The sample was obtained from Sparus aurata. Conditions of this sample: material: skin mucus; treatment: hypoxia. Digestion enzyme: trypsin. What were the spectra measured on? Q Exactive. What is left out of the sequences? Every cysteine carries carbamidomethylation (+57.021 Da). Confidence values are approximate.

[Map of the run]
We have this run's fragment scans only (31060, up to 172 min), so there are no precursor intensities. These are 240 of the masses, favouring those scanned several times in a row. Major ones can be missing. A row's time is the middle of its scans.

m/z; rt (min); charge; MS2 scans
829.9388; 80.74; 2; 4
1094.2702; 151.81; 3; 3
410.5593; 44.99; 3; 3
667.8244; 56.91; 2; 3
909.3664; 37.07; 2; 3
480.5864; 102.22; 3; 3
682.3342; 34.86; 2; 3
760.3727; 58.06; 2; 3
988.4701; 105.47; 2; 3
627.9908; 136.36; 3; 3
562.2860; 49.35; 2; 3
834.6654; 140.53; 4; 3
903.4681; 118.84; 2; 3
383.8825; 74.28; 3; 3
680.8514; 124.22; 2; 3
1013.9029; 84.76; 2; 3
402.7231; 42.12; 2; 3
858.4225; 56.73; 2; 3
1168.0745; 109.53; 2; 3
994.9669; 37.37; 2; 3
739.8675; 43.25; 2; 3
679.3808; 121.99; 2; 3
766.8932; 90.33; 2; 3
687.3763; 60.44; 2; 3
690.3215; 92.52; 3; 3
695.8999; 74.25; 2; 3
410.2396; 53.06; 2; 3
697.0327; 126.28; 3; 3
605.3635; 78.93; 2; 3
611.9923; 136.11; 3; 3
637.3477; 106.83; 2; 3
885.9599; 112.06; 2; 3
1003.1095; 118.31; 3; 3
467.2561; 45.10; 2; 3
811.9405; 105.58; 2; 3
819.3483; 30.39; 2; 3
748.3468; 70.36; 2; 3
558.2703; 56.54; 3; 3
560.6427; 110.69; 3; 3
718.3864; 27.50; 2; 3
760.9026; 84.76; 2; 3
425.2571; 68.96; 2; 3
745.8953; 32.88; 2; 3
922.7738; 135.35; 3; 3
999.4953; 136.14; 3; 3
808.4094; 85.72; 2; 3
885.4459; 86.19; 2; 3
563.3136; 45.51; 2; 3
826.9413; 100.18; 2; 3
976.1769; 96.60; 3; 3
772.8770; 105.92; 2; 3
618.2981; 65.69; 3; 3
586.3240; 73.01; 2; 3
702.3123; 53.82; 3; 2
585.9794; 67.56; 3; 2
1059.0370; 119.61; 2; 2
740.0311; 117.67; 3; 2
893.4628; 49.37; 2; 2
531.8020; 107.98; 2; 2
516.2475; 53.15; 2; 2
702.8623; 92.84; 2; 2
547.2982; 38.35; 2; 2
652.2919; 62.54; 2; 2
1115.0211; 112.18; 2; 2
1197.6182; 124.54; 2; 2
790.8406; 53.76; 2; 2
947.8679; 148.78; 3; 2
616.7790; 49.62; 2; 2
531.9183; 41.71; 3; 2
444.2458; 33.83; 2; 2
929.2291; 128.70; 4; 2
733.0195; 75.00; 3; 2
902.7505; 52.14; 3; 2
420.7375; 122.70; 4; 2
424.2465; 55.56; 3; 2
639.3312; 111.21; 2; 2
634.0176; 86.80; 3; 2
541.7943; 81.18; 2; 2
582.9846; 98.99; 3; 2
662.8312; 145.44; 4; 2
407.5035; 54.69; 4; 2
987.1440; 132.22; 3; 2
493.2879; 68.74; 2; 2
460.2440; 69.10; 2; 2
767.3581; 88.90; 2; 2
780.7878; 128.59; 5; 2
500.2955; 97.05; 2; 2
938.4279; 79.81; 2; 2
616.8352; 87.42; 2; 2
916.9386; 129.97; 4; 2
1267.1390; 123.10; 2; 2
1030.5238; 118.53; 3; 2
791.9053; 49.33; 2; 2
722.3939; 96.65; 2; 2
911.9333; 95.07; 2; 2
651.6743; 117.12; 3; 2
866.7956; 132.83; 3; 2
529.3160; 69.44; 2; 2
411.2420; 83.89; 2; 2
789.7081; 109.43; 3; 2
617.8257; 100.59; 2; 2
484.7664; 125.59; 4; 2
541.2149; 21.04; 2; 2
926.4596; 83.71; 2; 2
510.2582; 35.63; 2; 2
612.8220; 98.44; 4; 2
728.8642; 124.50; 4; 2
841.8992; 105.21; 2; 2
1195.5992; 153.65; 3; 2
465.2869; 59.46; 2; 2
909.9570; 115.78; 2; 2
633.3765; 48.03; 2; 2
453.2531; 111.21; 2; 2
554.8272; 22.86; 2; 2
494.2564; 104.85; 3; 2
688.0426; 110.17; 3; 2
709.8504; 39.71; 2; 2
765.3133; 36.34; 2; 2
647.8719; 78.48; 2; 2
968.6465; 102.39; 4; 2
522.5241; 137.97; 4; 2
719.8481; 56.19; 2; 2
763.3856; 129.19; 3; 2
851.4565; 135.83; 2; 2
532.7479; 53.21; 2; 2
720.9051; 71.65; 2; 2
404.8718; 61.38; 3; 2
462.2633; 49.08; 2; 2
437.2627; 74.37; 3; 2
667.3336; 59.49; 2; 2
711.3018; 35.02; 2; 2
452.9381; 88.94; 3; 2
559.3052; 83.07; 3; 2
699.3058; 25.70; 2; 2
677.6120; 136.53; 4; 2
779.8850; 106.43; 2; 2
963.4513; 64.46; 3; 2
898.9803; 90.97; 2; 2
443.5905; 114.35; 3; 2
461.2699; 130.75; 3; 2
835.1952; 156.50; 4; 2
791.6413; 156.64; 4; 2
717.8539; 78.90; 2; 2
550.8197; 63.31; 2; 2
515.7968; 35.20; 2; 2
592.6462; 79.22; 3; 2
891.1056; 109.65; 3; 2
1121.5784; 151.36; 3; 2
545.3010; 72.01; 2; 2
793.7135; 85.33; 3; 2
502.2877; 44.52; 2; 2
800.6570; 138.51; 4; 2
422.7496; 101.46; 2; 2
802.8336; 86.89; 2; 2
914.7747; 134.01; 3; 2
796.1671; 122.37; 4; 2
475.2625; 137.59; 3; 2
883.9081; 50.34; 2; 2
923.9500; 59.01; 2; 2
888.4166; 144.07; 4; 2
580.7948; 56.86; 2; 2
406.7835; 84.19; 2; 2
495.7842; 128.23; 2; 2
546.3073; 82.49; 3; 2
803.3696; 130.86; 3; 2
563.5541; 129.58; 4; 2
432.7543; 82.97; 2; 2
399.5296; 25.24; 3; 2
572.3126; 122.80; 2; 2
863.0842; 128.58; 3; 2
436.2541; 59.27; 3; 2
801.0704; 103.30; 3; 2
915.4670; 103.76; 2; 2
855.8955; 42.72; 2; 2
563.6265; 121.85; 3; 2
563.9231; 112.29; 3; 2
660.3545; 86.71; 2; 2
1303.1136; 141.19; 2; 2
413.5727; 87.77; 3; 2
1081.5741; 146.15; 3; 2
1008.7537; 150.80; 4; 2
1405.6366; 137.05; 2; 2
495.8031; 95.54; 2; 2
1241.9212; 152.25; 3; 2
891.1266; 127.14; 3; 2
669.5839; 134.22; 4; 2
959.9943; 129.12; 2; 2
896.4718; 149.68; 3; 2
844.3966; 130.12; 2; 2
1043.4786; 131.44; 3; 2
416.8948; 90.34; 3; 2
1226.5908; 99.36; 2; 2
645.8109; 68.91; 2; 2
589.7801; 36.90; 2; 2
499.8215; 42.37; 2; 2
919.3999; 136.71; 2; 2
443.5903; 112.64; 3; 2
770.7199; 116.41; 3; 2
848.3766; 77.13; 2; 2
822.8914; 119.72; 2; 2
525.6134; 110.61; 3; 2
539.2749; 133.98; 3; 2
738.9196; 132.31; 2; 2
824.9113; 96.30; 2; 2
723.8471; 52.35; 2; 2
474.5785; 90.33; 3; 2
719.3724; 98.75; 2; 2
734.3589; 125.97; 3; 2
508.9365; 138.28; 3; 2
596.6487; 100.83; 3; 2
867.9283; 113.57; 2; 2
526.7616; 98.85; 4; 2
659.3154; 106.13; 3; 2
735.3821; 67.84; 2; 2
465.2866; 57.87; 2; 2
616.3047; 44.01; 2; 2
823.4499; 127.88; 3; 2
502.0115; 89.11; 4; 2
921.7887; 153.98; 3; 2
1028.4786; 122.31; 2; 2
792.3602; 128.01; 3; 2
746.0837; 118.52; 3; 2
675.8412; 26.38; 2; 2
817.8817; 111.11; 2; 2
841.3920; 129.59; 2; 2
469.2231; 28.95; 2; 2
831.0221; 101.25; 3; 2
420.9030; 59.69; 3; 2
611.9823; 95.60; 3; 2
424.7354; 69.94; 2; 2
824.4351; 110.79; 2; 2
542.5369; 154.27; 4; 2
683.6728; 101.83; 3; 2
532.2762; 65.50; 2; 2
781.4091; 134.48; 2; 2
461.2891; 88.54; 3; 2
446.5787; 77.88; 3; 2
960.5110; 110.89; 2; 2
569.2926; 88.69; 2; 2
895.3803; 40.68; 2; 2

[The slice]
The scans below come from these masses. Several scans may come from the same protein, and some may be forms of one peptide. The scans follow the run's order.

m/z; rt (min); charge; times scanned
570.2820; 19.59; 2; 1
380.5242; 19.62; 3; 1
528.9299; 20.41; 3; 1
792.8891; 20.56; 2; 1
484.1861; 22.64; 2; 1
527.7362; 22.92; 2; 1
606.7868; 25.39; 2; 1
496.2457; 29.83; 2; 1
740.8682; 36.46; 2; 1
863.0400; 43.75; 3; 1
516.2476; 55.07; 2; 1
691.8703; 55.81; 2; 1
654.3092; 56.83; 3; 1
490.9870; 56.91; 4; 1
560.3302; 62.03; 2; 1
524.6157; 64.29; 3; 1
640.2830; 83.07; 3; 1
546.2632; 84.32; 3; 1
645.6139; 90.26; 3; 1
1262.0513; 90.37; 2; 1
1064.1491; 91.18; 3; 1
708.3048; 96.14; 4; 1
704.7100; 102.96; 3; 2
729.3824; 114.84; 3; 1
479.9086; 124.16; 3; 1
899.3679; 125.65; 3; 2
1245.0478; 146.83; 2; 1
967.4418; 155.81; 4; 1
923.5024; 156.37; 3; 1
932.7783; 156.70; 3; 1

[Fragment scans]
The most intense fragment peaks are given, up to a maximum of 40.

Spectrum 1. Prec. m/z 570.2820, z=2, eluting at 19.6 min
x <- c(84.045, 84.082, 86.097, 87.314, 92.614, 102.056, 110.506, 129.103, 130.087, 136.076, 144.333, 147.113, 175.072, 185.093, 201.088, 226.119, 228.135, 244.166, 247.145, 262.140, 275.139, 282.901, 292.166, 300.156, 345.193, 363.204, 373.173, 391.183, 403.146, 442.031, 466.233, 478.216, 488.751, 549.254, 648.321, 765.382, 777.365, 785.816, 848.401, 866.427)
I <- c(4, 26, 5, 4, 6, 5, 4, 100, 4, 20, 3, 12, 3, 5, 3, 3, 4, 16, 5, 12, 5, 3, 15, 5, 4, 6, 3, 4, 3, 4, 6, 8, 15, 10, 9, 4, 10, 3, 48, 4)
Peak labels: y1 +K at 147.11, y2 +D at 262.14, y3 +E at 391.18, y4 +S at 478.22, y5 +A at 549.25, y6 +V at 648.32, y7 +E at 777.37, y8 +A at 848.40, y9^2 +K at 488.75, b2 +YK at 292.17, b3 +A at 363.20, y1-H2O at 129.10, y1-NH3 at 130.09, y3-H2O at 373.17, b2-NH3 at 275.14, b3-H2O at 345.19, int(AE) at 201.09, int(AEV) at 300.16, int(ASED) at 403.15, Imm-E-H2O at 84.05, Imm-K-NH3 at 84.08, Imm-E at 102.06, Imm-Y at 136.08
Leading candidate: YKAEVASEDK (prob. 0.99)

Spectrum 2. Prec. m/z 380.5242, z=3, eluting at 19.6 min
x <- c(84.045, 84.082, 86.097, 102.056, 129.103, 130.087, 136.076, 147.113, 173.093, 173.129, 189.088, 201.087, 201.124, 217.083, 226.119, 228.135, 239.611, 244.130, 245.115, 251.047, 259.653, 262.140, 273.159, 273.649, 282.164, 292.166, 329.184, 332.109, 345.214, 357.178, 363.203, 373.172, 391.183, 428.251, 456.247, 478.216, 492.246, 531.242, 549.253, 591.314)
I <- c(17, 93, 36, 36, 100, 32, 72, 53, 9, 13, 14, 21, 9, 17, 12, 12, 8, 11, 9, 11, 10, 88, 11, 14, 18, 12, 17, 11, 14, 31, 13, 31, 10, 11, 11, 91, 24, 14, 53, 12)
The same neutral mass as scan 1, in a different charge state and at about the same time. Shared peaks include that scan's b2, b3, y1, y2, y3, y4 and y5.
Peak labels: y1 +K at 147.11, y2 +D at 262.14, y3 +E at 391.18, y4 +S at 478.22, y4^2 at 239.61, y5 +A at 549.25, b2 +YK at 292.17, b3 +A at 363.20, b4 +E at 492.25, b5 +V at 591.31, y1-H2O at 129.10, y1-NH3 at 130.09, y2-H2O at 244.13, y2-NH3 at 245.12, y3-H2O at 373.17, y5-H2O at 531.24, int(AE-CO) at 173.09, int(SE-CO) at 189.09, int(AE) at 201.09, int(SE) at 217.08, int(KAE) at 329.18, int(SED) at 332.11, int(KAEV) at 428.25, Imm-E-H2O at 84.05, Imm-K-NH3 at 84.08, Imm-E at 102.06, Imm-Y at 136.08
Leading candidate: YKAEVASEDK (prob. 0.99)

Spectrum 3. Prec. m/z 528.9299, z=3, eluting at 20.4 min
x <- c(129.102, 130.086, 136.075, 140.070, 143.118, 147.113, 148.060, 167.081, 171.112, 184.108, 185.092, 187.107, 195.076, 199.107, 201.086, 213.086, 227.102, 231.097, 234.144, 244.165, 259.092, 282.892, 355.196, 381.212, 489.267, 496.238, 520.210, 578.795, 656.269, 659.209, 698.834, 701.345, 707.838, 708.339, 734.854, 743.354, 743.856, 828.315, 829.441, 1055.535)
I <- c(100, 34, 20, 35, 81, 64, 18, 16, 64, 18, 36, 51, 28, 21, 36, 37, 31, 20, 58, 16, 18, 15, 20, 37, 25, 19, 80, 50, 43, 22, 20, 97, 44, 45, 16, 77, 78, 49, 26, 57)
Peak labels: y1 +K at 147.11, y2 +P at 244.17, y5 +TSG at 489.27, y7 +PD at 701.35, y8 +K at 829.44, y10 +PE at 1055.54, y11^2 +T at 578.80, y13^2 +EE at 707.84, y14^2 +A at 743.35, b2 +VA at 171.11, y1-H2O at 129.10, y1-NH3 at 130.09, y13-H2O^2 at 698.83, a2 at 143.12, int(PD-CO) at 185.09, int(TP) at 199.11, int(AE) at 201.09, int(PD) at 213.09, int(PE) at 227.10, int(ET) at 231.10, int(EE) at 259.09, int(PEK) at 355.20, y13^2 M+1 at 708.34, y14^2 M+1 at 743.86
Leading candidate: VAEETPEKPDTSGPK (prob. 0.99)

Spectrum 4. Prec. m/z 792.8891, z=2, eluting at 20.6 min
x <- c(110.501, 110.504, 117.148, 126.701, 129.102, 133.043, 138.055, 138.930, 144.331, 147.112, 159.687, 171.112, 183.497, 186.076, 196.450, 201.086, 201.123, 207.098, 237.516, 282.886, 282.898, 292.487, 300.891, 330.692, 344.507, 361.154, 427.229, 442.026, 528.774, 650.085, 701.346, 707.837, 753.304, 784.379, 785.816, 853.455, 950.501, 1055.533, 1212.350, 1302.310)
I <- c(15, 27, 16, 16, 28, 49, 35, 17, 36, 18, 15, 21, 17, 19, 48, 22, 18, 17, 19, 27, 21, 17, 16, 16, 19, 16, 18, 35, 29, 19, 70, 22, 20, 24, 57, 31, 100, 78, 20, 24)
The same neutral mass as scan 3, at another charge and at about the same time. Shared peaks include scan 3's b2, y1, y7, y10 and y13^2.
Peak labels: y1 +K at 147.11, y7 at 701.35, y10 +PEK at 1055.53, y13^2 +EET at 707.84, b2 +VA at 171.11, y1-H2O at 129.10, prec-NH3^2 at 784.38
Leading candidate: VAEETPEKPDTSGPK (prob. 0.90)

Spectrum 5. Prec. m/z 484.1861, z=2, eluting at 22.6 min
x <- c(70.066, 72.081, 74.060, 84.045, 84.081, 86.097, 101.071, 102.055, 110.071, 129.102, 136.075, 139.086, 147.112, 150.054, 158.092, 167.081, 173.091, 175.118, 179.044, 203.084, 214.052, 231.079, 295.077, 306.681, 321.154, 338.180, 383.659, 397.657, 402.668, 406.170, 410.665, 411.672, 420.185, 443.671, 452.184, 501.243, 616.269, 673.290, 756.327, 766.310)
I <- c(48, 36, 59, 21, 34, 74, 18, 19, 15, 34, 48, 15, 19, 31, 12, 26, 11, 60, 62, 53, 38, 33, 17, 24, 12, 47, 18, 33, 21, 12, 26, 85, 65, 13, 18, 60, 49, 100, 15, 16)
Peak labels: y1 +R at 175.12, y2 +Y at 338.18, y3 +Y at 501.24, y4 +D at 616.27, y5 +G at 673.29, y6^2 +M[+15.9949] at 410.67, b2 +M[+15.9949]M[+15.9949] at 295.08, y1-NH3 at 158.09, y2-NH3 at 321.15, y6-CH4SO at 756.33, b2-CH4SO at 231.08, prec-CH4SO^2 at 452.18, Imm-Y at 136.08
Leading candidate: M[+15.9949]M[+15.9949]GDYYR (prob. 0.99)

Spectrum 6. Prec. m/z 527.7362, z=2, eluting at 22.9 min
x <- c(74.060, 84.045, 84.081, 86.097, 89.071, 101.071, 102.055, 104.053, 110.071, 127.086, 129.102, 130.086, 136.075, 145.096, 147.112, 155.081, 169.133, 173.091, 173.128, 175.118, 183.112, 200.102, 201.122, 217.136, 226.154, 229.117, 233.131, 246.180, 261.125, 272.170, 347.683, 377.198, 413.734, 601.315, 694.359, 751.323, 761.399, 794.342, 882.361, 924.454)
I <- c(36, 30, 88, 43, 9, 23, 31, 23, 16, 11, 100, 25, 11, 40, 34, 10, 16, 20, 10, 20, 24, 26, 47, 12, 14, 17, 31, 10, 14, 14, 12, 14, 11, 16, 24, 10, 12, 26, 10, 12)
Peak labels: y1 +R at 175.12, y3 +MA at 377.20, y7 at 794.34, b2 +M[+15.9949]L at 261.13, a2 at 233.13, Imm-Q-NH3 at 84.05, Imm-L/I at 86.10, Imm-Q at 101.07, Imm-M at 104.05
Leading candidate: M[+15.9949]LSQSDMAR (prob. 0.90)

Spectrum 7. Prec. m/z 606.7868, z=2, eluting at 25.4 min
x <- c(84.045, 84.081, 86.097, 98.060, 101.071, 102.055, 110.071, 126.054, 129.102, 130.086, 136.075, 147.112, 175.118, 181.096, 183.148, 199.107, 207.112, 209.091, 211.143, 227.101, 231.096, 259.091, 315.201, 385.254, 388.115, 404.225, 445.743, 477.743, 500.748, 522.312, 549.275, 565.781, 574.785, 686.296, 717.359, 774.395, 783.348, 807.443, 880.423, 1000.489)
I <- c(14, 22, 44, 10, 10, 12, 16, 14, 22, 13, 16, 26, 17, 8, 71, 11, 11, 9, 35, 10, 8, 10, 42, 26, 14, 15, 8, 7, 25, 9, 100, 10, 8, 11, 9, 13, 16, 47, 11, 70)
Peak labels: y1 +R at 175.12, y3 +PI at 385.25, y4 +H at 522.31, y7 +PST at 807.44, y7^2 at 404.23, y8^2 +M[+15.9949] at 477.74, b2 +EE at 259.09, y8-CH4SO^2 at 445.74, b3-H2O at 388.12, a1 at 102.06, a2 at 231.10, prec-CH4SO^2 at 574.79, Imm-E-H2O at 84.05, Imm-L/I at 86.10, Imm-H at 110.07
Leading candidate: EEM[+15.9949]PSTHPIR (prob. 0.99)

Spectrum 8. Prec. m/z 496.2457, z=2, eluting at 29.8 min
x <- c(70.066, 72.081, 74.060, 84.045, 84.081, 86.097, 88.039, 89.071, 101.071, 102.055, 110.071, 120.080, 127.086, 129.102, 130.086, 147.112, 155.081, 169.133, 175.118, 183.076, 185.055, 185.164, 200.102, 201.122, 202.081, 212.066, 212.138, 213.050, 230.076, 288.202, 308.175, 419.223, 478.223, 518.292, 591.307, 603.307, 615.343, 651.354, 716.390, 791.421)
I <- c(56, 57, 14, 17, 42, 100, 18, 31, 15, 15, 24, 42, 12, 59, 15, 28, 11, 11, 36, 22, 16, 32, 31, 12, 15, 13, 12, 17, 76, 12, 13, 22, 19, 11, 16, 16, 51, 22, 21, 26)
Peak labels: y1 +K at 147.11, y4 +SGQ at 419.22, y5 +V at 518.29, y6 +P at 615.34, y6^2 at 308.18, b2 +DN at 230.08, y1-H2O at 129.10, y1-NH3 at 130.09, b2-H2O at 212.07, b2-NH3 at 213.05, a1 at 88.04, a2 at 202.08, Imm-P at 70.07, Imm-V at 72.08, Imm-Q-NH3 at 84.05, Imm-K-NH3 at 84.08, Imm-Q at 101.07, Imm-F at 120.08
Leading candidate: DNFPVSGQK (prob. 0.99)

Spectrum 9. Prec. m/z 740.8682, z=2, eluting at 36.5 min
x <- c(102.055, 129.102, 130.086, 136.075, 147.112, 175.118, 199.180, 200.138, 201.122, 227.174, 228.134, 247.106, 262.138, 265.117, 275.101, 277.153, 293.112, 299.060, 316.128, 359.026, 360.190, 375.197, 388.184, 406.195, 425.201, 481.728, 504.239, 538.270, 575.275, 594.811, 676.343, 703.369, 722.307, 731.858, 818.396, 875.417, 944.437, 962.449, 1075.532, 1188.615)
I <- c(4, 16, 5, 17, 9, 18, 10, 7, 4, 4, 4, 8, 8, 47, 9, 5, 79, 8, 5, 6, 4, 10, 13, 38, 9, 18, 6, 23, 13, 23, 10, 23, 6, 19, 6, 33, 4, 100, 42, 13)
Peak labels: y1 +R at 175.12, y3 +AE at 375.20, y4 +E at 504.24, y5 +A at 575.28, y6 +K at 703.37, y7 +D at 818.40, y8 +G at 875.42, y9 +S at 962.45, y9^2 at 481.73, y10 +I at 1075.53, y10^2 at 538.27, y11 +L at 1188.62, y11^2 at 594.81, y12^2 +Y at 676.34, b2 +EY at 293.11, b3 +L at 406.20, y9-H2O at 944.44, b2-H2O at 275.10, b3-H2O at 388.18, a1 at 102.06, a2 at 265.12, prec-H2O^2 at 731.86, int(LI-CO) at 199.18, int(KA) at 200.14, int(IS) at 201.12, int(LI) at 227.17, int(YL) at 277.15, Imm-Y at 136.08
Leading candidate: EYLISGDKAEAER (prob. 0.99)

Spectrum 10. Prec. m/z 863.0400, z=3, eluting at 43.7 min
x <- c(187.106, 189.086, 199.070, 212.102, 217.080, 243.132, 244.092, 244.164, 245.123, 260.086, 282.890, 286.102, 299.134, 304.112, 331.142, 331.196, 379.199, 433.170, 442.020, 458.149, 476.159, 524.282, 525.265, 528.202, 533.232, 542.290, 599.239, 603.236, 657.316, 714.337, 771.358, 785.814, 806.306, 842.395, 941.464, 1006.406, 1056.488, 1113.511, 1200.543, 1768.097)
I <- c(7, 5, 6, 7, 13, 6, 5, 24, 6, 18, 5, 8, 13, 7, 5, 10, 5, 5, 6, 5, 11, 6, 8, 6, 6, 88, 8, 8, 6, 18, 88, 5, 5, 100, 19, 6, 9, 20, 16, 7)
Peak labels: y2 +PK at 244.16, y3 +S at 331.20, y5 +PN at 542.29, y6 +D at 657.32, y7 +G at 714.34, y8 +G at 771.36, y9 +A at 842.40, y10 +V at 941.46, y11 +D at 1056.49, y12 +G at 1113.51, y13 +S at 1200.54, b5 at 533.23, y5-H2O at 524.28, y5-NH3 at 525.27, b3-H2O at 244.09, b6-NH3 at 603.24, b10-H2O at 1006.41, int(ST) at 189.09, int(SE-H2O) at 199.07, int(PN) at 212.10, int(SE) at 217.08, int(SR[+0.9840]) at 245.12, int(SGD) at 260.09, int(SES-H2O) at 286.10, int(PNS) at 299.13, int(SES) at 304.11
Leading candidate: SSSR[+0.9840]NSTSESFSESGDVAGGDPNSPK (prob. 0.40)

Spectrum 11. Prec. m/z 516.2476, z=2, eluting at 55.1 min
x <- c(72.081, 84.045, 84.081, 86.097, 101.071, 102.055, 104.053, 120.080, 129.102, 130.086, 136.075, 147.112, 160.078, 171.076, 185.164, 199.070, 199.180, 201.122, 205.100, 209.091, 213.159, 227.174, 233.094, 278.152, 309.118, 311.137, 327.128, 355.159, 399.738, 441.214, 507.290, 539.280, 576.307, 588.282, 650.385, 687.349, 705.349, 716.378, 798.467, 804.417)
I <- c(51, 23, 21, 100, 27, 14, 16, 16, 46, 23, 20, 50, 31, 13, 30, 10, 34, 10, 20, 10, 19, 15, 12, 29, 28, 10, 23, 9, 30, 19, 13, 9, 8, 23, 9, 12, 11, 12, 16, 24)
Peak labels: y1 +K at 147.11, y2 +M at 278.15, y3 +Y at 441.21, y4 +F at 588.28, y5 +V at 687.35, y1-H2O at 129.10, y1-NH3 at 130.09, b2-H2O at 199.07, b3-H2O at 327.13, a1 at 102.06, Imm-V at 72.08, Imm-E-H2O at 84.05, Imm-K-NH3 at 84.08, Imm-Q at 101.07, Imm-M at 104.05, Imm-F at 120.08, Imm-Y at 136.08
Leading candidate: ESQVFYMK (prob. 0.99)

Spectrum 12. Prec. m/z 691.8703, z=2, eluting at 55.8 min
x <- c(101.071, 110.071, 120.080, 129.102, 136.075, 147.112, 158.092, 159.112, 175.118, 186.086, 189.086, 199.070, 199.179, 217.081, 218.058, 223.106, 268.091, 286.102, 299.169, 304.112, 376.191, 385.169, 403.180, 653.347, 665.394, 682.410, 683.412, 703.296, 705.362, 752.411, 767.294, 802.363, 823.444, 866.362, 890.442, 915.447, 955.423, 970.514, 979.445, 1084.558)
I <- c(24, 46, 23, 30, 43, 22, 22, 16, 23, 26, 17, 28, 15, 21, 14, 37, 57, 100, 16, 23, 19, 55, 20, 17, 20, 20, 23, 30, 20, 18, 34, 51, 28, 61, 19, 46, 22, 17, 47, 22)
Peak labels: y1 +R at 175.12, y5 at 653.35, y6 +V at 752.41, y7 +A at 823.44, y8 +F at 970.51, y9 +N at 1084.56, b2 +NA at 186.09, b3 +L at 299.17, a2 at 158.09, Imm-Q at 101.07, Imm-H at 110.07, Imm-F at 120.08
Leading candidate: NALNFAVVQHNR (prob. 0.99)
Likely also present: DTSVIVEM[+15.9949]DNSR/2 at m/z 691.32, with b2 at 217.08, b3 at 304.11, y3 at 376.19, b4 at 403.18, y6 at 767.29, y7 at 866.36, y8 at 979.45

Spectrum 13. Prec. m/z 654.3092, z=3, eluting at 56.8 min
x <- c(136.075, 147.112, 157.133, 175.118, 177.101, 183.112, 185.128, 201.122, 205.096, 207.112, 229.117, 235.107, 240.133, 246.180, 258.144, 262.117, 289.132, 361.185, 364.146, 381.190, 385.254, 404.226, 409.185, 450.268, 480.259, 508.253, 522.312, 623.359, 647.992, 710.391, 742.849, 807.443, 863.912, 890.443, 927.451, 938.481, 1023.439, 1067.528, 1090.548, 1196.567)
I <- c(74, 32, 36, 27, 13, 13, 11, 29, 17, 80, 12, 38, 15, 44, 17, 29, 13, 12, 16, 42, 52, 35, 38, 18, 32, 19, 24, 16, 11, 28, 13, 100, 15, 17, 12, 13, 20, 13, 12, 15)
Compared with scan 7, the neutral mass is about 748.35 Da heavier. The peaks in common include that scan's y1, y3, y4, y7 and y7^2.
Peak labels: y1 +R at 175.12, y3 +PI at 385.25, y4 +H at 522.31, y5 +T at 623.36, y6 +S at 710.39, y7 +P at 807.44, y7^2 at 404.23, y8 +M at 938.48, y9 +E at 1067.53, y10 +E at 1196.57, y12^2 +CK at 742.85, y14^2 +EL at 863.91, b2 +AY at 235.11, b3 +E at 364.15, b8 at 1023.44, a2 at 207.11, int(KE-H2O) at 240.13, int(KE) at 258.14, int(CK) at 289.13, Imm-Y at 136.08
Leading candidate: AYELCKEEMPSTHPIR (prob. 0.90)

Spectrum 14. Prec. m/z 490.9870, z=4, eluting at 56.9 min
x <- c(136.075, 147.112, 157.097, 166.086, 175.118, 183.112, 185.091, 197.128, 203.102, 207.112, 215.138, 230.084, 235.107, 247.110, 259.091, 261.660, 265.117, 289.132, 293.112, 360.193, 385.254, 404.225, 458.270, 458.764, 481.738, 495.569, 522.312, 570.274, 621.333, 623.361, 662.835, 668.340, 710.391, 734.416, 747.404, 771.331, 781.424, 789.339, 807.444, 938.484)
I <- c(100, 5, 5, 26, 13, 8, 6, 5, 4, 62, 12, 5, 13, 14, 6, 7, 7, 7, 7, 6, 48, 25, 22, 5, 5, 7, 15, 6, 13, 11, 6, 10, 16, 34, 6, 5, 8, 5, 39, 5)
The same neutral mass as scan 13, at another charge and at about the same time. Recurring here: scan 13's y1, y3, y4, y5, y6, y7, y7^2 and y8.
Peak labels: y1 +R at 175.12, y3 +PI at 385.25, y4 +H at 522.31, y4^2 at 261.66, y5 +T at 623.36, y6 +S at 710.39, y7 +P at 807.44, y7^2 at 404.23, y8 +M at 938.48, y11^2 +KEE at 662.84, y12^3 +C at 495.57, b2 +AY at 235.11, a2 at 207.11, int(PS-CO) at 157.10, int(PS) at 185.09, int(EE) at 259.09, int(YE-CO) at 265.12, int(CK) at 289.13, int(YE) at 293.11, Imm-Y at 136.08
Leading candidate: AYELCKEEMPSTHPIR (prob. 0.99)

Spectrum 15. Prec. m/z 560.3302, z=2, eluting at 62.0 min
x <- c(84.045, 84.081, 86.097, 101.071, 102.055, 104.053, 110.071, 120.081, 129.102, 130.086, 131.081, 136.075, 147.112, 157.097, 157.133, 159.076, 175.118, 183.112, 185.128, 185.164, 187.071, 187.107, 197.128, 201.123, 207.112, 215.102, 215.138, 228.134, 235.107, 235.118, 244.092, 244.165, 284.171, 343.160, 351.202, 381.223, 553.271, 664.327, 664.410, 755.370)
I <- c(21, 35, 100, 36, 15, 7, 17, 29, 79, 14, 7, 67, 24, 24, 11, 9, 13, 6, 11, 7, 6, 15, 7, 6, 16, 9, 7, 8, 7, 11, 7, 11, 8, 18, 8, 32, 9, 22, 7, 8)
Peak labels: y1 +K at 147.11, y2 +H at 284.17, y3 +P at 381.22, y6 +AVI at 664.41, b2 +GV at 157.10, b3 +A at 228.13, b4 +D at 343.16, y1-NH3 at 130.09, a2 at 129.10, int(LA-CO) at 157.13, int(AD-CO) at 159.08, int(LA) at 185.13, int(AD) at 187.07, int(PH) at 235.12, Imm-K-NH3 at 84.08, Imm-L/I at 86.10, Imm-H at 110.07
Leading candidate: GVADLAVIPHK (prob. 0.99)

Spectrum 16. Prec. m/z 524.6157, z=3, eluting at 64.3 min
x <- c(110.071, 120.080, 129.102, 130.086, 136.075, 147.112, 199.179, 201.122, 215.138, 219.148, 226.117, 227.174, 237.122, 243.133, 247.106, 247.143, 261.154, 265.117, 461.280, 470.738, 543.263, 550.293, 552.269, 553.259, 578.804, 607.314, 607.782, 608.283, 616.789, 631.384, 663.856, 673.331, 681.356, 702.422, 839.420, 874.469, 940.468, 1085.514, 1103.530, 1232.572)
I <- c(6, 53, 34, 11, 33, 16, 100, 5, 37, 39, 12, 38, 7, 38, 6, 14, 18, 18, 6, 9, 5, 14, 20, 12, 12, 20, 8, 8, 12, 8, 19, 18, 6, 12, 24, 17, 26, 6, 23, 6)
Peak labels: y1 +K at 147.11, y2 +N at 261.15, y4 +YE at 553.26, y5 +K at 681.36, y7 +GT at 839.42, y8 +T at 940.47, y8^2 at 470.74, y9 +Y at 1103.53, y9^2 at 552.27, y10 +E at 1232.57, y10^2 at 616.79, y11^2 +L at 673.33, b2 +LL at 227.17, y1-H2O at 129.10, y1-NH3 at 130.09, y9-H2O at 1085.51, y9-H2O^2 at 543.26, y10-H2O^2 at 607.78, a2 at 199.18, int(LE-CO) at 215.14, int(YT-CO) at 237.12, int(LE) at 243.13, int(YT-H2O) at 247.11, int(YT) at 265.12, Imm-Y at 136.08, y10-H2O^2 M+1 at 608.28
Leading candidate: LLLEYTGTKYENK (prob. 0.99)

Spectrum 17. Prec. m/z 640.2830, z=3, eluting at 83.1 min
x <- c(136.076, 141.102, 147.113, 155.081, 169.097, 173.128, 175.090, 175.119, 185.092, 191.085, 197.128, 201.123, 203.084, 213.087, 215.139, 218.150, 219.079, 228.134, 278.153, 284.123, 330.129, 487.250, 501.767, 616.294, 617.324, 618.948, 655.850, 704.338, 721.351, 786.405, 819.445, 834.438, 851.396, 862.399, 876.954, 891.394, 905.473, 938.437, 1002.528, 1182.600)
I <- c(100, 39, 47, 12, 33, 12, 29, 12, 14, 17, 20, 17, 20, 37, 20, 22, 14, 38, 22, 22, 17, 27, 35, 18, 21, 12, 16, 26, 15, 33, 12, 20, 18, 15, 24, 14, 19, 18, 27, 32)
Peak labels: y1 +K at 147.11, y2 +M at 278.15, b2 +MA at 203.08, a2 at 175.09, prec-CH4SO^3 at 618.95, Imm-Y at 136.08
Leading candidate: MAEQAERYEDM[+15.9949]ASLMK (prob. 0.45) or M[+15.9949]AEQAERYEDMASLMK (prob. 0.15)
Likely also present: APDVDIKGPEIGIEGPDAK/3 at m/z 641.01, with b2 at 169.10, y2 at 218.15, b3 at 284.12, y5 at 487.25, y6 at 616.29, y12 at 1182.60

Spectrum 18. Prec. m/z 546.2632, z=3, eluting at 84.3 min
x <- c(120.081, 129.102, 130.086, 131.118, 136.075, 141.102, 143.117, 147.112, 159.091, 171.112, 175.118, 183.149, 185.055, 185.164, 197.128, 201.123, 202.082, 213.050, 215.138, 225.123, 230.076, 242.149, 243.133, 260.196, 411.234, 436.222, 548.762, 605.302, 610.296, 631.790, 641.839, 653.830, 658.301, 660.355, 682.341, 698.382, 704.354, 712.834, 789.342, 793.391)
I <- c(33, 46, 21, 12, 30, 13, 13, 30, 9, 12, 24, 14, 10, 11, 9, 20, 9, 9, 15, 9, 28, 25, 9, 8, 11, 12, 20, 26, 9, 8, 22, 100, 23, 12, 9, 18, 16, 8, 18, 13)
Peak labels: y1 +R at 175.12, y6^2 at 411.23, y8^2 +CD at 548.76, y9^2 +L at 605.30, y10^2 +P at 653.83, y10^3 at 436.22, y11^2 +T at 704.35, b2 +DN at 230.08, b11^2 at 658.30, b2-NH3 at 213.05, a2 at 202.08, int(LE-CO) at 215.14, int(LE-H2O) at 225.12, int(LE) at 243.13, Imm-F at 120.08
Leading candidate: DNTPLCDRLETFR (prob. 0.99)

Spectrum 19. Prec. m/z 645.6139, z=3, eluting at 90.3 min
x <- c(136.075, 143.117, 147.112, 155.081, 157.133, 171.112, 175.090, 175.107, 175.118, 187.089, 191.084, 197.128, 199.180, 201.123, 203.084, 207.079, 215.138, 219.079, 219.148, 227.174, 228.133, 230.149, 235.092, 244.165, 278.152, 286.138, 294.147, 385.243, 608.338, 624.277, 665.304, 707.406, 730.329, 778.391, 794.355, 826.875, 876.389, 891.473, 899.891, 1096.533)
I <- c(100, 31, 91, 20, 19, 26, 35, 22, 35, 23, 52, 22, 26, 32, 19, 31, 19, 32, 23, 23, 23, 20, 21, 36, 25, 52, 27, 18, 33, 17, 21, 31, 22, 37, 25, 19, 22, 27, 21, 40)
Peak labels: y1 +K at 147.11, y2 +M at 278.15, y12^2 at 730.33, y13^2 +Q at 794.36, b2 +M[+15.9949]A at 219.08, b2-CH4SO at 155.08, a2 at 191.08, prec-CH4SO^3 at 624.28, Imm-Y at 136.08
Leading candidate: M[+15.9949]AEQAERYEDM[+15.9949]ASLMK (prob. 0.65) or M[+15.9949]AEQAERYEDMASLM[+15.9949]K (prob. 0.25)

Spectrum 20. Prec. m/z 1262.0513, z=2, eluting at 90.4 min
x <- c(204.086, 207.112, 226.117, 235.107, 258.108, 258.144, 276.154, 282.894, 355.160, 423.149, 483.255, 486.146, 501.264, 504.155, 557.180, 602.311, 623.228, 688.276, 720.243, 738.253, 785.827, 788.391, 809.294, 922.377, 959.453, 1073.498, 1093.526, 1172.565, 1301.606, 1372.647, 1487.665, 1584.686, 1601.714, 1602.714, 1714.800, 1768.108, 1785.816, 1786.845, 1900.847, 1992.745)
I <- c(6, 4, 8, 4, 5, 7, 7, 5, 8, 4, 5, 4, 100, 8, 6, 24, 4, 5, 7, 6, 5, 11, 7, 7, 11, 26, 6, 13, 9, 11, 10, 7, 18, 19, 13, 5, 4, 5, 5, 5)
Peak labels: y2 +EK at 276.15, y4 +PQ at 501.26, y5 +T at 602.31, y6 +W at 788.39, y8 +GN at 959.45, y9 +N at 1073.50, y10 +V at 1172.57, y11 +E at 1301.61, y12 +A at 1372.65, y13 +D at 1487.67, y14 +N at 1601.71, y15 +L at 1714.80, y16 +A at 1785.82, y17 +D at 1900.85, b2 +AY at 235.11, b6 at 623.23, b7 +D at 738.25, b8 +A at 809.29, b9 +L at 922.38, y2-H2O at 258.14, y4-H2O at 483.26, y14-NH3 at 1584.69, b7-H2O at 720.24, a2 at 207.11, int(PQ) at 226.12, int(QE) at 258.11, int(PQE) at 355.16, int(YSGD) at 423.15, y14 M+1 at 1602.71
Leading candidate: AYSGDEDALNDAEVNGNWTPQEK (prob. 0.99)

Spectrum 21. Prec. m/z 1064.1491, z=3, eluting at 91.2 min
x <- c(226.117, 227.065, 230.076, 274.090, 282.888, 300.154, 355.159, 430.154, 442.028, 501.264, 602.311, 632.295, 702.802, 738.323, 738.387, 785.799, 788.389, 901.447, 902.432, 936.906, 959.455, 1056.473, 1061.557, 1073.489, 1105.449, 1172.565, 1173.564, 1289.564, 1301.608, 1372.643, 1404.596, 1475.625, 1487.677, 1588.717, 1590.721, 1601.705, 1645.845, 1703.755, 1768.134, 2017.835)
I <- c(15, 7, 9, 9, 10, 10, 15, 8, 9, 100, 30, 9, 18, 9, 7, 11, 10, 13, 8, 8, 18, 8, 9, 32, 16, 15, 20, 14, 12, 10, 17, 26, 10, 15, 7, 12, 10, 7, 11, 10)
Peak labels: y4 at 501.26, y5 +T at 602.31, y6 +W at 788.39, y7 +N at 902.43, y8 +G at 959.46, y9 +N at 1073.49, y10 +V at 1172.57, y11 +E at 1301.61, y12 +A at 1372.64, y13 +D at 1487.68, y14 +N at 1601.71, b3 +LAD at 300.15, b7 at 738.39, b8 +Y at 901.45, b12 at 1289.56, b13 +D at 1404.60, b13^2 at 702.80, b14 +A at 1475.63, b14^2 at 738.32, b15 +L at 1588.72, y9-NH3 at 1056.47, int(PQ) at 226.12, int(ND) at 230.08, int(PQE) at 355.16, int(NDAE) at 430.15, y10 M+1 at 1173.56
Leading candidate: LADPNRAYSGDEDALNDAEVNGNWTPQEK picked at isotope +1 (prob. 0.85)

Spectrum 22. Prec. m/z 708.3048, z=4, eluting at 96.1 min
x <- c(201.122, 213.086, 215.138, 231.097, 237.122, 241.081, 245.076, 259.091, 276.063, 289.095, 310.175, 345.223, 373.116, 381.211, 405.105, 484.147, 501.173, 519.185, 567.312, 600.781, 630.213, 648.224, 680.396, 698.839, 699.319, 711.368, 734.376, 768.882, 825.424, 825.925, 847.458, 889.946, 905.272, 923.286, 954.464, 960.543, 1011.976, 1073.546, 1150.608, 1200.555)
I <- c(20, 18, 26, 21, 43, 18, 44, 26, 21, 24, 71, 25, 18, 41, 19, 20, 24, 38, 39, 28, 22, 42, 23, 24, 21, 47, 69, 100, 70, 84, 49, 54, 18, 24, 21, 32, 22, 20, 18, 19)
Peak labels: y2 +YK at 310.18, y3 +A at 381.21, y5 +SV at 567.31, y6 +L at 680.40, y12^2 at 711.37, y13^2 +D at 768.88, y14^2 +L at 825.42, y15^2 +E at 889.95, y16^2 +E at 954.46, y17^2 +D at 1011.98, b2 +QC at 289.10, b4 +TE at 519.19, b5 +E at 648.22, b7 +CD at 923.29, b3-NH3 at 373.12, b4-H2O at 501.17, b5-H2O at 630.21, b7-H2O at 905.27, int(LS) at 201.12, int(TE-H2O) at 213.09, int(TE) at 231.10, int(EE-H2O) at 241.08, int(DE) at 245.08, int(EE) at 259.09, int(CD) at 276.06, int(ECD) at 405.11, y14^2 M+1 at 825.93
Leading candidate: QCTEECDEELDNEDRNLLSVAYK (prob. 0.90)

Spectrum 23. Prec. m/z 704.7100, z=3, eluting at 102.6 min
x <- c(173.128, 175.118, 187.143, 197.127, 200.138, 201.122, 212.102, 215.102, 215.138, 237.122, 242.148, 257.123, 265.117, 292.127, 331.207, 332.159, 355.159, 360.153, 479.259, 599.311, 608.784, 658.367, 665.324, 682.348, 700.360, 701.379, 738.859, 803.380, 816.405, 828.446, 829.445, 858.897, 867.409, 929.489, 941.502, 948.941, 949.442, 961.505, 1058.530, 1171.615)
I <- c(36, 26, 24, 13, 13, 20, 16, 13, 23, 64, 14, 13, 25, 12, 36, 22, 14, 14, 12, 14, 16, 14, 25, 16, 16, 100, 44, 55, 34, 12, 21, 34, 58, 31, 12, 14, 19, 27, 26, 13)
Peak labels: y6 at 701.38, y7 +D at 816.41, y8 +I at 929.49, y9 +E at 1058.53, y10 +I at 1171.62, b2 +TL at 215.14, b5 +QQQ at 599.31, b6 +T at 700.36, b8 +IQ at 941.50, b2-H2O at 197.13, b6-H2O at 682.35, a2 at 187.14, int(PEQ) at 355.16
Leading candidate: TLQQQTIQIEIDPEQTVK (prob. 0.90)

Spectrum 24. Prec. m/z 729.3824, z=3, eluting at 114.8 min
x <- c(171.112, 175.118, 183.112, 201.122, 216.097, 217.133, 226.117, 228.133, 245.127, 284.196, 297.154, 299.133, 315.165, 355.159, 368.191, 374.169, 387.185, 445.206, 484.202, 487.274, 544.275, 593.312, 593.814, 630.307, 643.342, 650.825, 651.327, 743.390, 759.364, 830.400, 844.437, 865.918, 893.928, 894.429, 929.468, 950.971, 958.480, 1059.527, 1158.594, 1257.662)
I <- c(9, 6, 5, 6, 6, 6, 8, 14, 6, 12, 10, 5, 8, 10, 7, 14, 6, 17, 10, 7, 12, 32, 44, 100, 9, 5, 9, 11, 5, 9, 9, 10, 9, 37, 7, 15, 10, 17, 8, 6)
Peak labels: y5 at 630.31, y6 +I at 743.39, y7 +T at 844.44, y8 +N at 958.48, y9 +T at 1059.53, y10 +V at 1158.59, y11 +V at 1257.66, b2 +IN at 228.13, b3 +S at 315.17, b7 at 759.36, b8 +A at 830.40, b9 +V at 929.47, y3-H2O at 387.19, b3-H2O at 297.15, b4-H2O at 368.19, int(AV) at 171.11, int(VT-H2O) at 183.11, int(VT) at 201.12, int(TN) at 216.10, int(PF-CO) at 217.13, int(PQ) at 226.12, int(PF) at 245.13, int(PQE) at 355.16, int(PFE) at 374.17, int(APFE) at 445.21, int(PQEE) at 484.20, int(PFEAV) at 544.28, int(PFEAVV) at 643.34
Leading candidate: INSAPFEAVVVTNTIPQEEK (prob. 0.99)

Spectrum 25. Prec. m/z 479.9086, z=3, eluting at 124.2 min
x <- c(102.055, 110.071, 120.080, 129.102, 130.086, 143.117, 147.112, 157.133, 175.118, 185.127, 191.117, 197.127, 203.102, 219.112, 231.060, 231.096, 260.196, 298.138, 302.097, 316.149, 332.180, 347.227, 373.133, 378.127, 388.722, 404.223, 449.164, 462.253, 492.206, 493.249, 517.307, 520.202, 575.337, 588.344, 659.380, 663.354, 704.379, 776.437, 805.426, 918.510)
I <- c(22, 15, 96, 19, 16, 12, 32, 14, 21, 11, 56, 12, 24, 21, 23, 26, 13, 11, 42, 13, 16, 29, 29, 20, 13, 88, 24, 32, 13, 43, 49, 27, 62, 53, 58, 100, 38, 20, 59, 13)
Peak labels: y1 +K at 147.11, y2 +I at 260.20, y3 +S at 347.23, y4 +D at 462.25, y5 +L at 575.34, y6 +E at 704.38, y7 +T at 805.43, y8 +I at 918.51, b2 +AF at 219.11, b4 +DD at 449.16, b5 +A at 520.20, y1-H2O at 129.10, y1-NH3 at 130.09, a2 at 191.12, a5 at 492.21, int(AI-CO) at 157.13, int(AI) at 185.13, int(TE-CO) at 203.10, int(DD) at 231.06, int(TE) at 231.10, int(LDS-H2O) at 298.14, int(DDA) at 302.10, int(LDS) at 316.15, int(FDD) at 378.13, Imm-E at 102.06, Imm-F at 120.08
Leading candidate: AFDDAITELDSIK (prob. 0.99)

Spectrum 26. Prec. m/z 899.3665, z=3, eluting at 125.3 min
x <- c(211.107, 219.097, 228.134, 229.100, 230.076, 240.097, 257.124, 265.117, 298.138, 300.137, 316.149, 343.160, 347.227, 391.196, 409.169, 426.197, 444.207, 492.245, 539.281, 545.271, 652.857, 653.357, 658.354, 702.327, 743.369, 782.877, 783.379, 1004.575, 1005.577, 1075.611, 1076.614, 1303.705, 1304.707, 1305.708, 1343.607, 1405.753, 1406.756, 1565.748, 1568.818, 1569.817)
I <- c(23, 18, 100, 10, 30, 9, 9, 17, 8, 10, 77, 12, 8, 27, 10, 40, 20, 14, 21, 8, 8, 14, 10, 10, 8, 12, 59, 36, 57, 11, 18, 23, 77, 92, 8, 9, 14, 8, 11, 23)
Peak labels: y2 +AE at 219.10, y3 +P at 316.15, b2 +DN at 230.08, b3 +L at 343.16, b4 +T at 444.21, b6 +LW at 743.37, y3-H2O at 298.14, b4-H2O at 426.20, b5-H2O at 539.28
Leading candidate: DNLTLWTSDSCQADGEDSEQQPAE (prob. 0.90)
Likely also present: VQYTPMAPGNYLISIK/2 at m/z 897.98, with b2 at 228.13, y3 at 347.23, b3 at 391.20, b4 at 492.25, y9 at 1004.58, y10 at 1075.61, y12 at 1303.71

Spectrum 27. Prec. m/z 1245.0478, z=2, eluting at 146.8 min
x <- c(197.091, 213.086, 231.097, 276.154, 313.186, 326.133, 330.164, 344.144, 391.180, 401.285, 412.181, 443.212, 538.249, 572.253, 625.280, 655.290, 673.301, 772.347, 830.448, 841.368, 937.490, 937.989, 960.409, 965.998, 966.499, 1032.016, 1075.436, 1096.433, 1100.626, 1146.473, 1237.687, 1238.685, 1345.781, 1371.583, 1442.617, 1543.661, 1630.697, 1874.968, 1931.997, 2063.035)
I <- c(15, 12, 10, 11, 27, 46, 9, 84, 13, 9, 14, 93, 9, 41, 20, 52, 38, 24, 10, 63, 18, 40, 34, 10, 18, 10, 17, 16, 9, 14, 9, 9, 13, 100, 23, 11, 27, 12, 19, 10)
Peak labels: y2 +EK at 276.15, y3 +D at 391.18, y4 +F at 538.25, y5 +S at 625.28, y6 +F at 772.35, y8 +GM at 960.41, y9 +D at 1075.44, y10 +A at 1146.47, y12 +PQ at 1371.58, y13 +A at 1442.62, y14 +T at 1543.66, y15 +S at 1630.70, b3 +[+42.0106]-ATE at 344.14, b4 +V at 443.21, b5 +E at 572.25, b6 +T at 673.30, b2-H2O at 197.09, b3-H2O at 326.13, b6-H2O at 655.29, b7-H2O at 841.37, int(TE-H2O) at 213.09, int(TE) at 231.10, int(TEV) at 330.16, int(PQAD) at 412.18
Leading candidate: [+42.0106]-ATEVETWSTAPQADGMFSFDEK (prob. 0.99)
Likely also present: IAQIMGPPDQAQHAAEIISDLLR/2 at m/z 1244.16, with b3 at 313.19, y3 at 401.29, y10 at 1100.63, y11 at 1237.69

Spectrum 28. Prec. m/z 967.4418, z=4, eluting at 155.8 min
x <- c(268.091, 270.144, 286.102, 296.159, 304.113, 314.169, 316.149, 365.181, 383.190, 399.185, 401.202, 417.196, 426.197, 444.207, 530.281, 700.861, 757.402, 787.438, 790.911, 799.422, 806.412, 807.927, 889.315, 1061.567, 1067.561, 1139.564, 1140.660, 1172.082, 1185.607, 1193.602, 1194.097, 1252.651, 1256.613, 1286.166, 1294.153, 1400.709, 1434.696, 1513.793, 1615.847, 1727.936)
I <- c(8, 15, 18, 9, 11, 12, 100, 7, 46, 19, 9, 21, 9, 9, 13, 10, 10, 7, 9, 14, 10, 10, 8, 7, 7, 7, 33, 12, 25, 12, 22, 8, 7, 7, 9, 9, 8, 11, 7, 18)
Relative to scan 26, this peptide measures about 1170.66 Da heavier. The peaks in common include that scan's y3. Shifted by that mass: that scan's b2 to 1400.71 (b12 here), b3 to 1513.79 (b13 here).
Peak labels: y3 +PAE at 316.15, y4 +Q at 444.21, b3 +DST at 304.11, b4 +L at 417.20, b5 +I at 530.28, b12 at 1400.71, b12^2 at 700.86, b13 +L at 1513.79, b13^2 at 757.40, b14^2 +T at 807.93, b15 +L at 1727.94, y4-H2O at 426.20, b3-H2O at 286.10, b4-H2O at 399.19
Leading candidate: DSTLIMQLLRDNLTLWTSDSCQADGEDSEQQPAE (prob. 0.90)

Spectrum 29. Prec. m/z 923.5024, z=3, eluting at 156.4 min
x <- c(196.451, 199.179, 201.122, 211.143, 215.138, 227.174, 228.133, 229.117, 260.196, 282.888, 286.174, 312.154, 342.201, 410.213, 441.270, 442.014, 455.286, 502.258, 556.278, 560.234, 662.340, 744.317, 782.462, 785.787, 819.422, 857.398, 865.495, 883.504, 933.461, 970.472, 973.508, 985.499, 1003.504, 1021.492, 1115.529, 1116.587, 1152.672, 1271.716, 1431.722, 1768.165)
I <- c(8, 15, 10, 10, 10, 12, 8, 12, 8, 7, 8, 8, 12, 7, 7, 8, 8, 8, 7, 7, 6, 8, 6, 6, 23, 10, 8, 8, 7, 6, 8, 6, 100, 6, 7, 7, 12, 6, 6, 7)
Peak labels: y2 +IK at 260.20, y7 at 819.42, y7^2 at 410.21, y9 +PS at 1003.50, y9^2 at 502.26, y10 +L at 1116.59, y13 +VDT at 1431.72, b2 +LI at 227.17, b3 +D at 342.20, b4 +L at 455.29, b7 +VDI at 782.46, b8 +T at 883.50, y9-H2O at 985.50, b8-H2O at 865.50, a2 at 199.18, int(ID-CO) at 201.12, int(LP) at 211.14, int(IT) at 215.14, int(ID) at 229.12, int(IDLV) at 441.27, int(PLMVD) at 556.28, int(PFGEE) at 560.23
Leading candidate: LIDLVDITLPLMVDTLPSPFGEEIK (prob. 0.90)

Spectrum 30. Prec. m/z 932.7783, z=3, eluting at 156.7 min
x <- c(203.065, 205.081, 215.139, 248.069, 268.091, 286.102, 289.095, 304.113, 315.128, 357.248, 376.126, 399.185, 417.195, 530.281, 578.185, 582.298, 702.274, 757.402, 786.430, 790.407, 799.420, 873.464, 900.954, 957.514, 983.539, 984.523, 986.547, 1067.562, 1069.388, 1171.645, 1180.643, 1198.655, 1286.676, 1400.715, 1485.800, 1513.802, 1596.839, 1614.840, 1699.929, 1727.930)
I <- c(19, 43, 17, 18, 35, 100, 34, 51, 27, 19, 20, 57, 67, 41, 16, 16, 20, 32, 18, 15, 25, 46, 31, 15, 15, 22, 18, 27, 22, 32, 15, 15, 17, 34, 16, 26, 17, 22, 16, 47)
Relative to scan 28, the neutral mass is about 1070.43 Da lighter. Recurring here: that scan's b3, b4, b5, b12, b13, b13^2 and b15.
Peak labels: y2 +AD at 205.08, y9 at 1069.39, b2 +DS at 203.07, b3 +T at 304.11, b4 +L at 417.20, b5 +I at 530.28, b10 at 1171.65, b11 +D at 1286.68, b12 +N at 1400.72, b13 +L at 1513.80, b13^2 at 757.40, b14 +T at 1614.84, b15 +L at 1727.93, b16^2 +W at 957.51, y3-H2O at 315.13, b3-H2O at 286.10, b4-H2O at 399.19, b14-H2O at 1596.84, b14-NH3^2 at 799.42, a13 at 1485.80, a15 at 1699.93, int(TL) at 215.14, int(SC) at 248.07, int(CQ) at 289.10, int(SCQ) at 376.13
Leading candidate: DSTLIMQLLRDNLTLWTSDSCQAD (prob. 0.99)

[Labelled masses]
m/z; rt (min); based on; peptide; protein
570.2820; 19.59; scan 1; YKAEVASEDK; ywhaz
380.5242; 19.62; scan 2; YKAEVASEDK; ywhaz
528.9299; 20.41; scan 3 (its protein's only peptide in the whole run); VAEETPEKPDTSGPK; SBF1 (rests on one peptide)
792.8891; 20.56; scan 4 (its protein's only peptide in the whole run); VAEETPEKPDTSGPK; SBF1 (rests on one peptide)
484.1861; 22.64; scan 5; M[+15.9949]M[+15.9949]GDYYR; ywhaz
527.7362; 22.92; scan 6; M[+15.9949]LSQSDMAR; pdcd4a
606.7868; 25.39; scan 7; EEM[+15.9949]PSTHPIR; ywhaz
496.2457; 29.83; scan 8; DNFPVSGQK; RAD23A
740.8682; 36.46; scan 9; EYLISGDKAEAER; pdcd4a
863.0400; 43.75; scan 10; SSSR[+0.9840]NSTSESFSESGDVAGGDPNSPK (only a guess); pdcd4a, if the peptide is right
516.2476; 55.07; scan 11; ESQVFYMK; ywhaz
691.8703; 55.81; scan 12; NALNFAVVQHNR; Cystatin-C-like (A0A671YRD3)
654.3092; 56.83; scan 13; AYELCKEEMPSTHPIR; ywhaz
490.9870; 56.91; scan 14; AYELCKEEMPSTHPIR; ywhaz
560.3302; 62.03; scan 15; GVADLAVIPHK; Si:ch211-210b2.2 (A0A671TK12)
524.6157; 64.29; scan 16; LLLEYTGTKYENK; GSTM3
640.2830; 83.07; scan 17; MAEQAERYEDM[+15.9949]ASLMK (only a guess); ywhaz, if the peptide is right
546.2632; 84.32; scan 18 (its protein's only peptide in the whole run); DNTPLCDRLETFR; SRP68 (rests on one peptide)
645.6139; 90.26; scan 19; M[+15.9949]AEQAERYEDM[+15.9949]ASLMK (site uncertain); ywhaz
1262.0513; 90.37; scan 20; AYSGDEDALNDAEVNGNWTPQEK; pdcd4a
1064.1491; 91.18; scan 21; LADPNRAYSGDEDALNDAEVNGNWTPQEK picked at isotope +1; pdcd4a
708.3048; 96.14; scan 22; QCTEECDEELDNEDRNLLSVAYK; ywhaz
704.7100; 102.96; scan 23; TLQQQTIQIEIDPEQTVK; RAD23A
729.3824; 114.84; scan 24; INSAPFEAVVVTNTIPQEEK; ribose-phosphate diphosphokinase (A0A671XCG2)
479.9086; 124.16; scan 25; AFDDAITELDSIK; ywhaz
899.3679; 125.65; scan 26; DNLTLWTSDSCQADGEDSEQQPAE; ywhaz
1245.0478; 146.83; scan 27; [+42.0106]-ATEVETWSTAPQADGMFSFDEK; pdcd4a
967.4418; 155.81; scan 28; DSTLIMQLLRDNLTLWTSDSCQADGEDSEQQPAE; ywhaz
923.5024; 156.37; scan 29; LIDLVDITLPLMVDTLPSPFGEEIK; ASAH1
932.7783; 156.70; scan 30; DSTLIMQLLRDNLTLWTSDSCQAD; ywhaz

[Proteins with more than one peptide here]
- Scans 1, 2, 5, 7, 11, 13, 14, 19, 22, 25, 26, 28 and 30: 11 peptides of 14-3-3 domain-containing protein (ywhaz, A0A671TNW1). These scans cover residues 13-51, 114-138, 153-168, 196-208 and 214-247 of its 247 residues. Scan 17 may belong here too.
- Scans 6, 9, 20, 21 and 27: 5 peptides of Programmed cell death protein 4 (pdcd4a, A0A671X7B3). These scans cover residues 2-52, 232-240 and 339-351 of its 468 residues. Scan 10 may belong here too.
- Scans 8 and 23: 2 peptides of UV excision repair protein RAD23 (RAD23A, A0A671XQR5). These scans cover residues 7-24 and 37-45 of its 370 residues.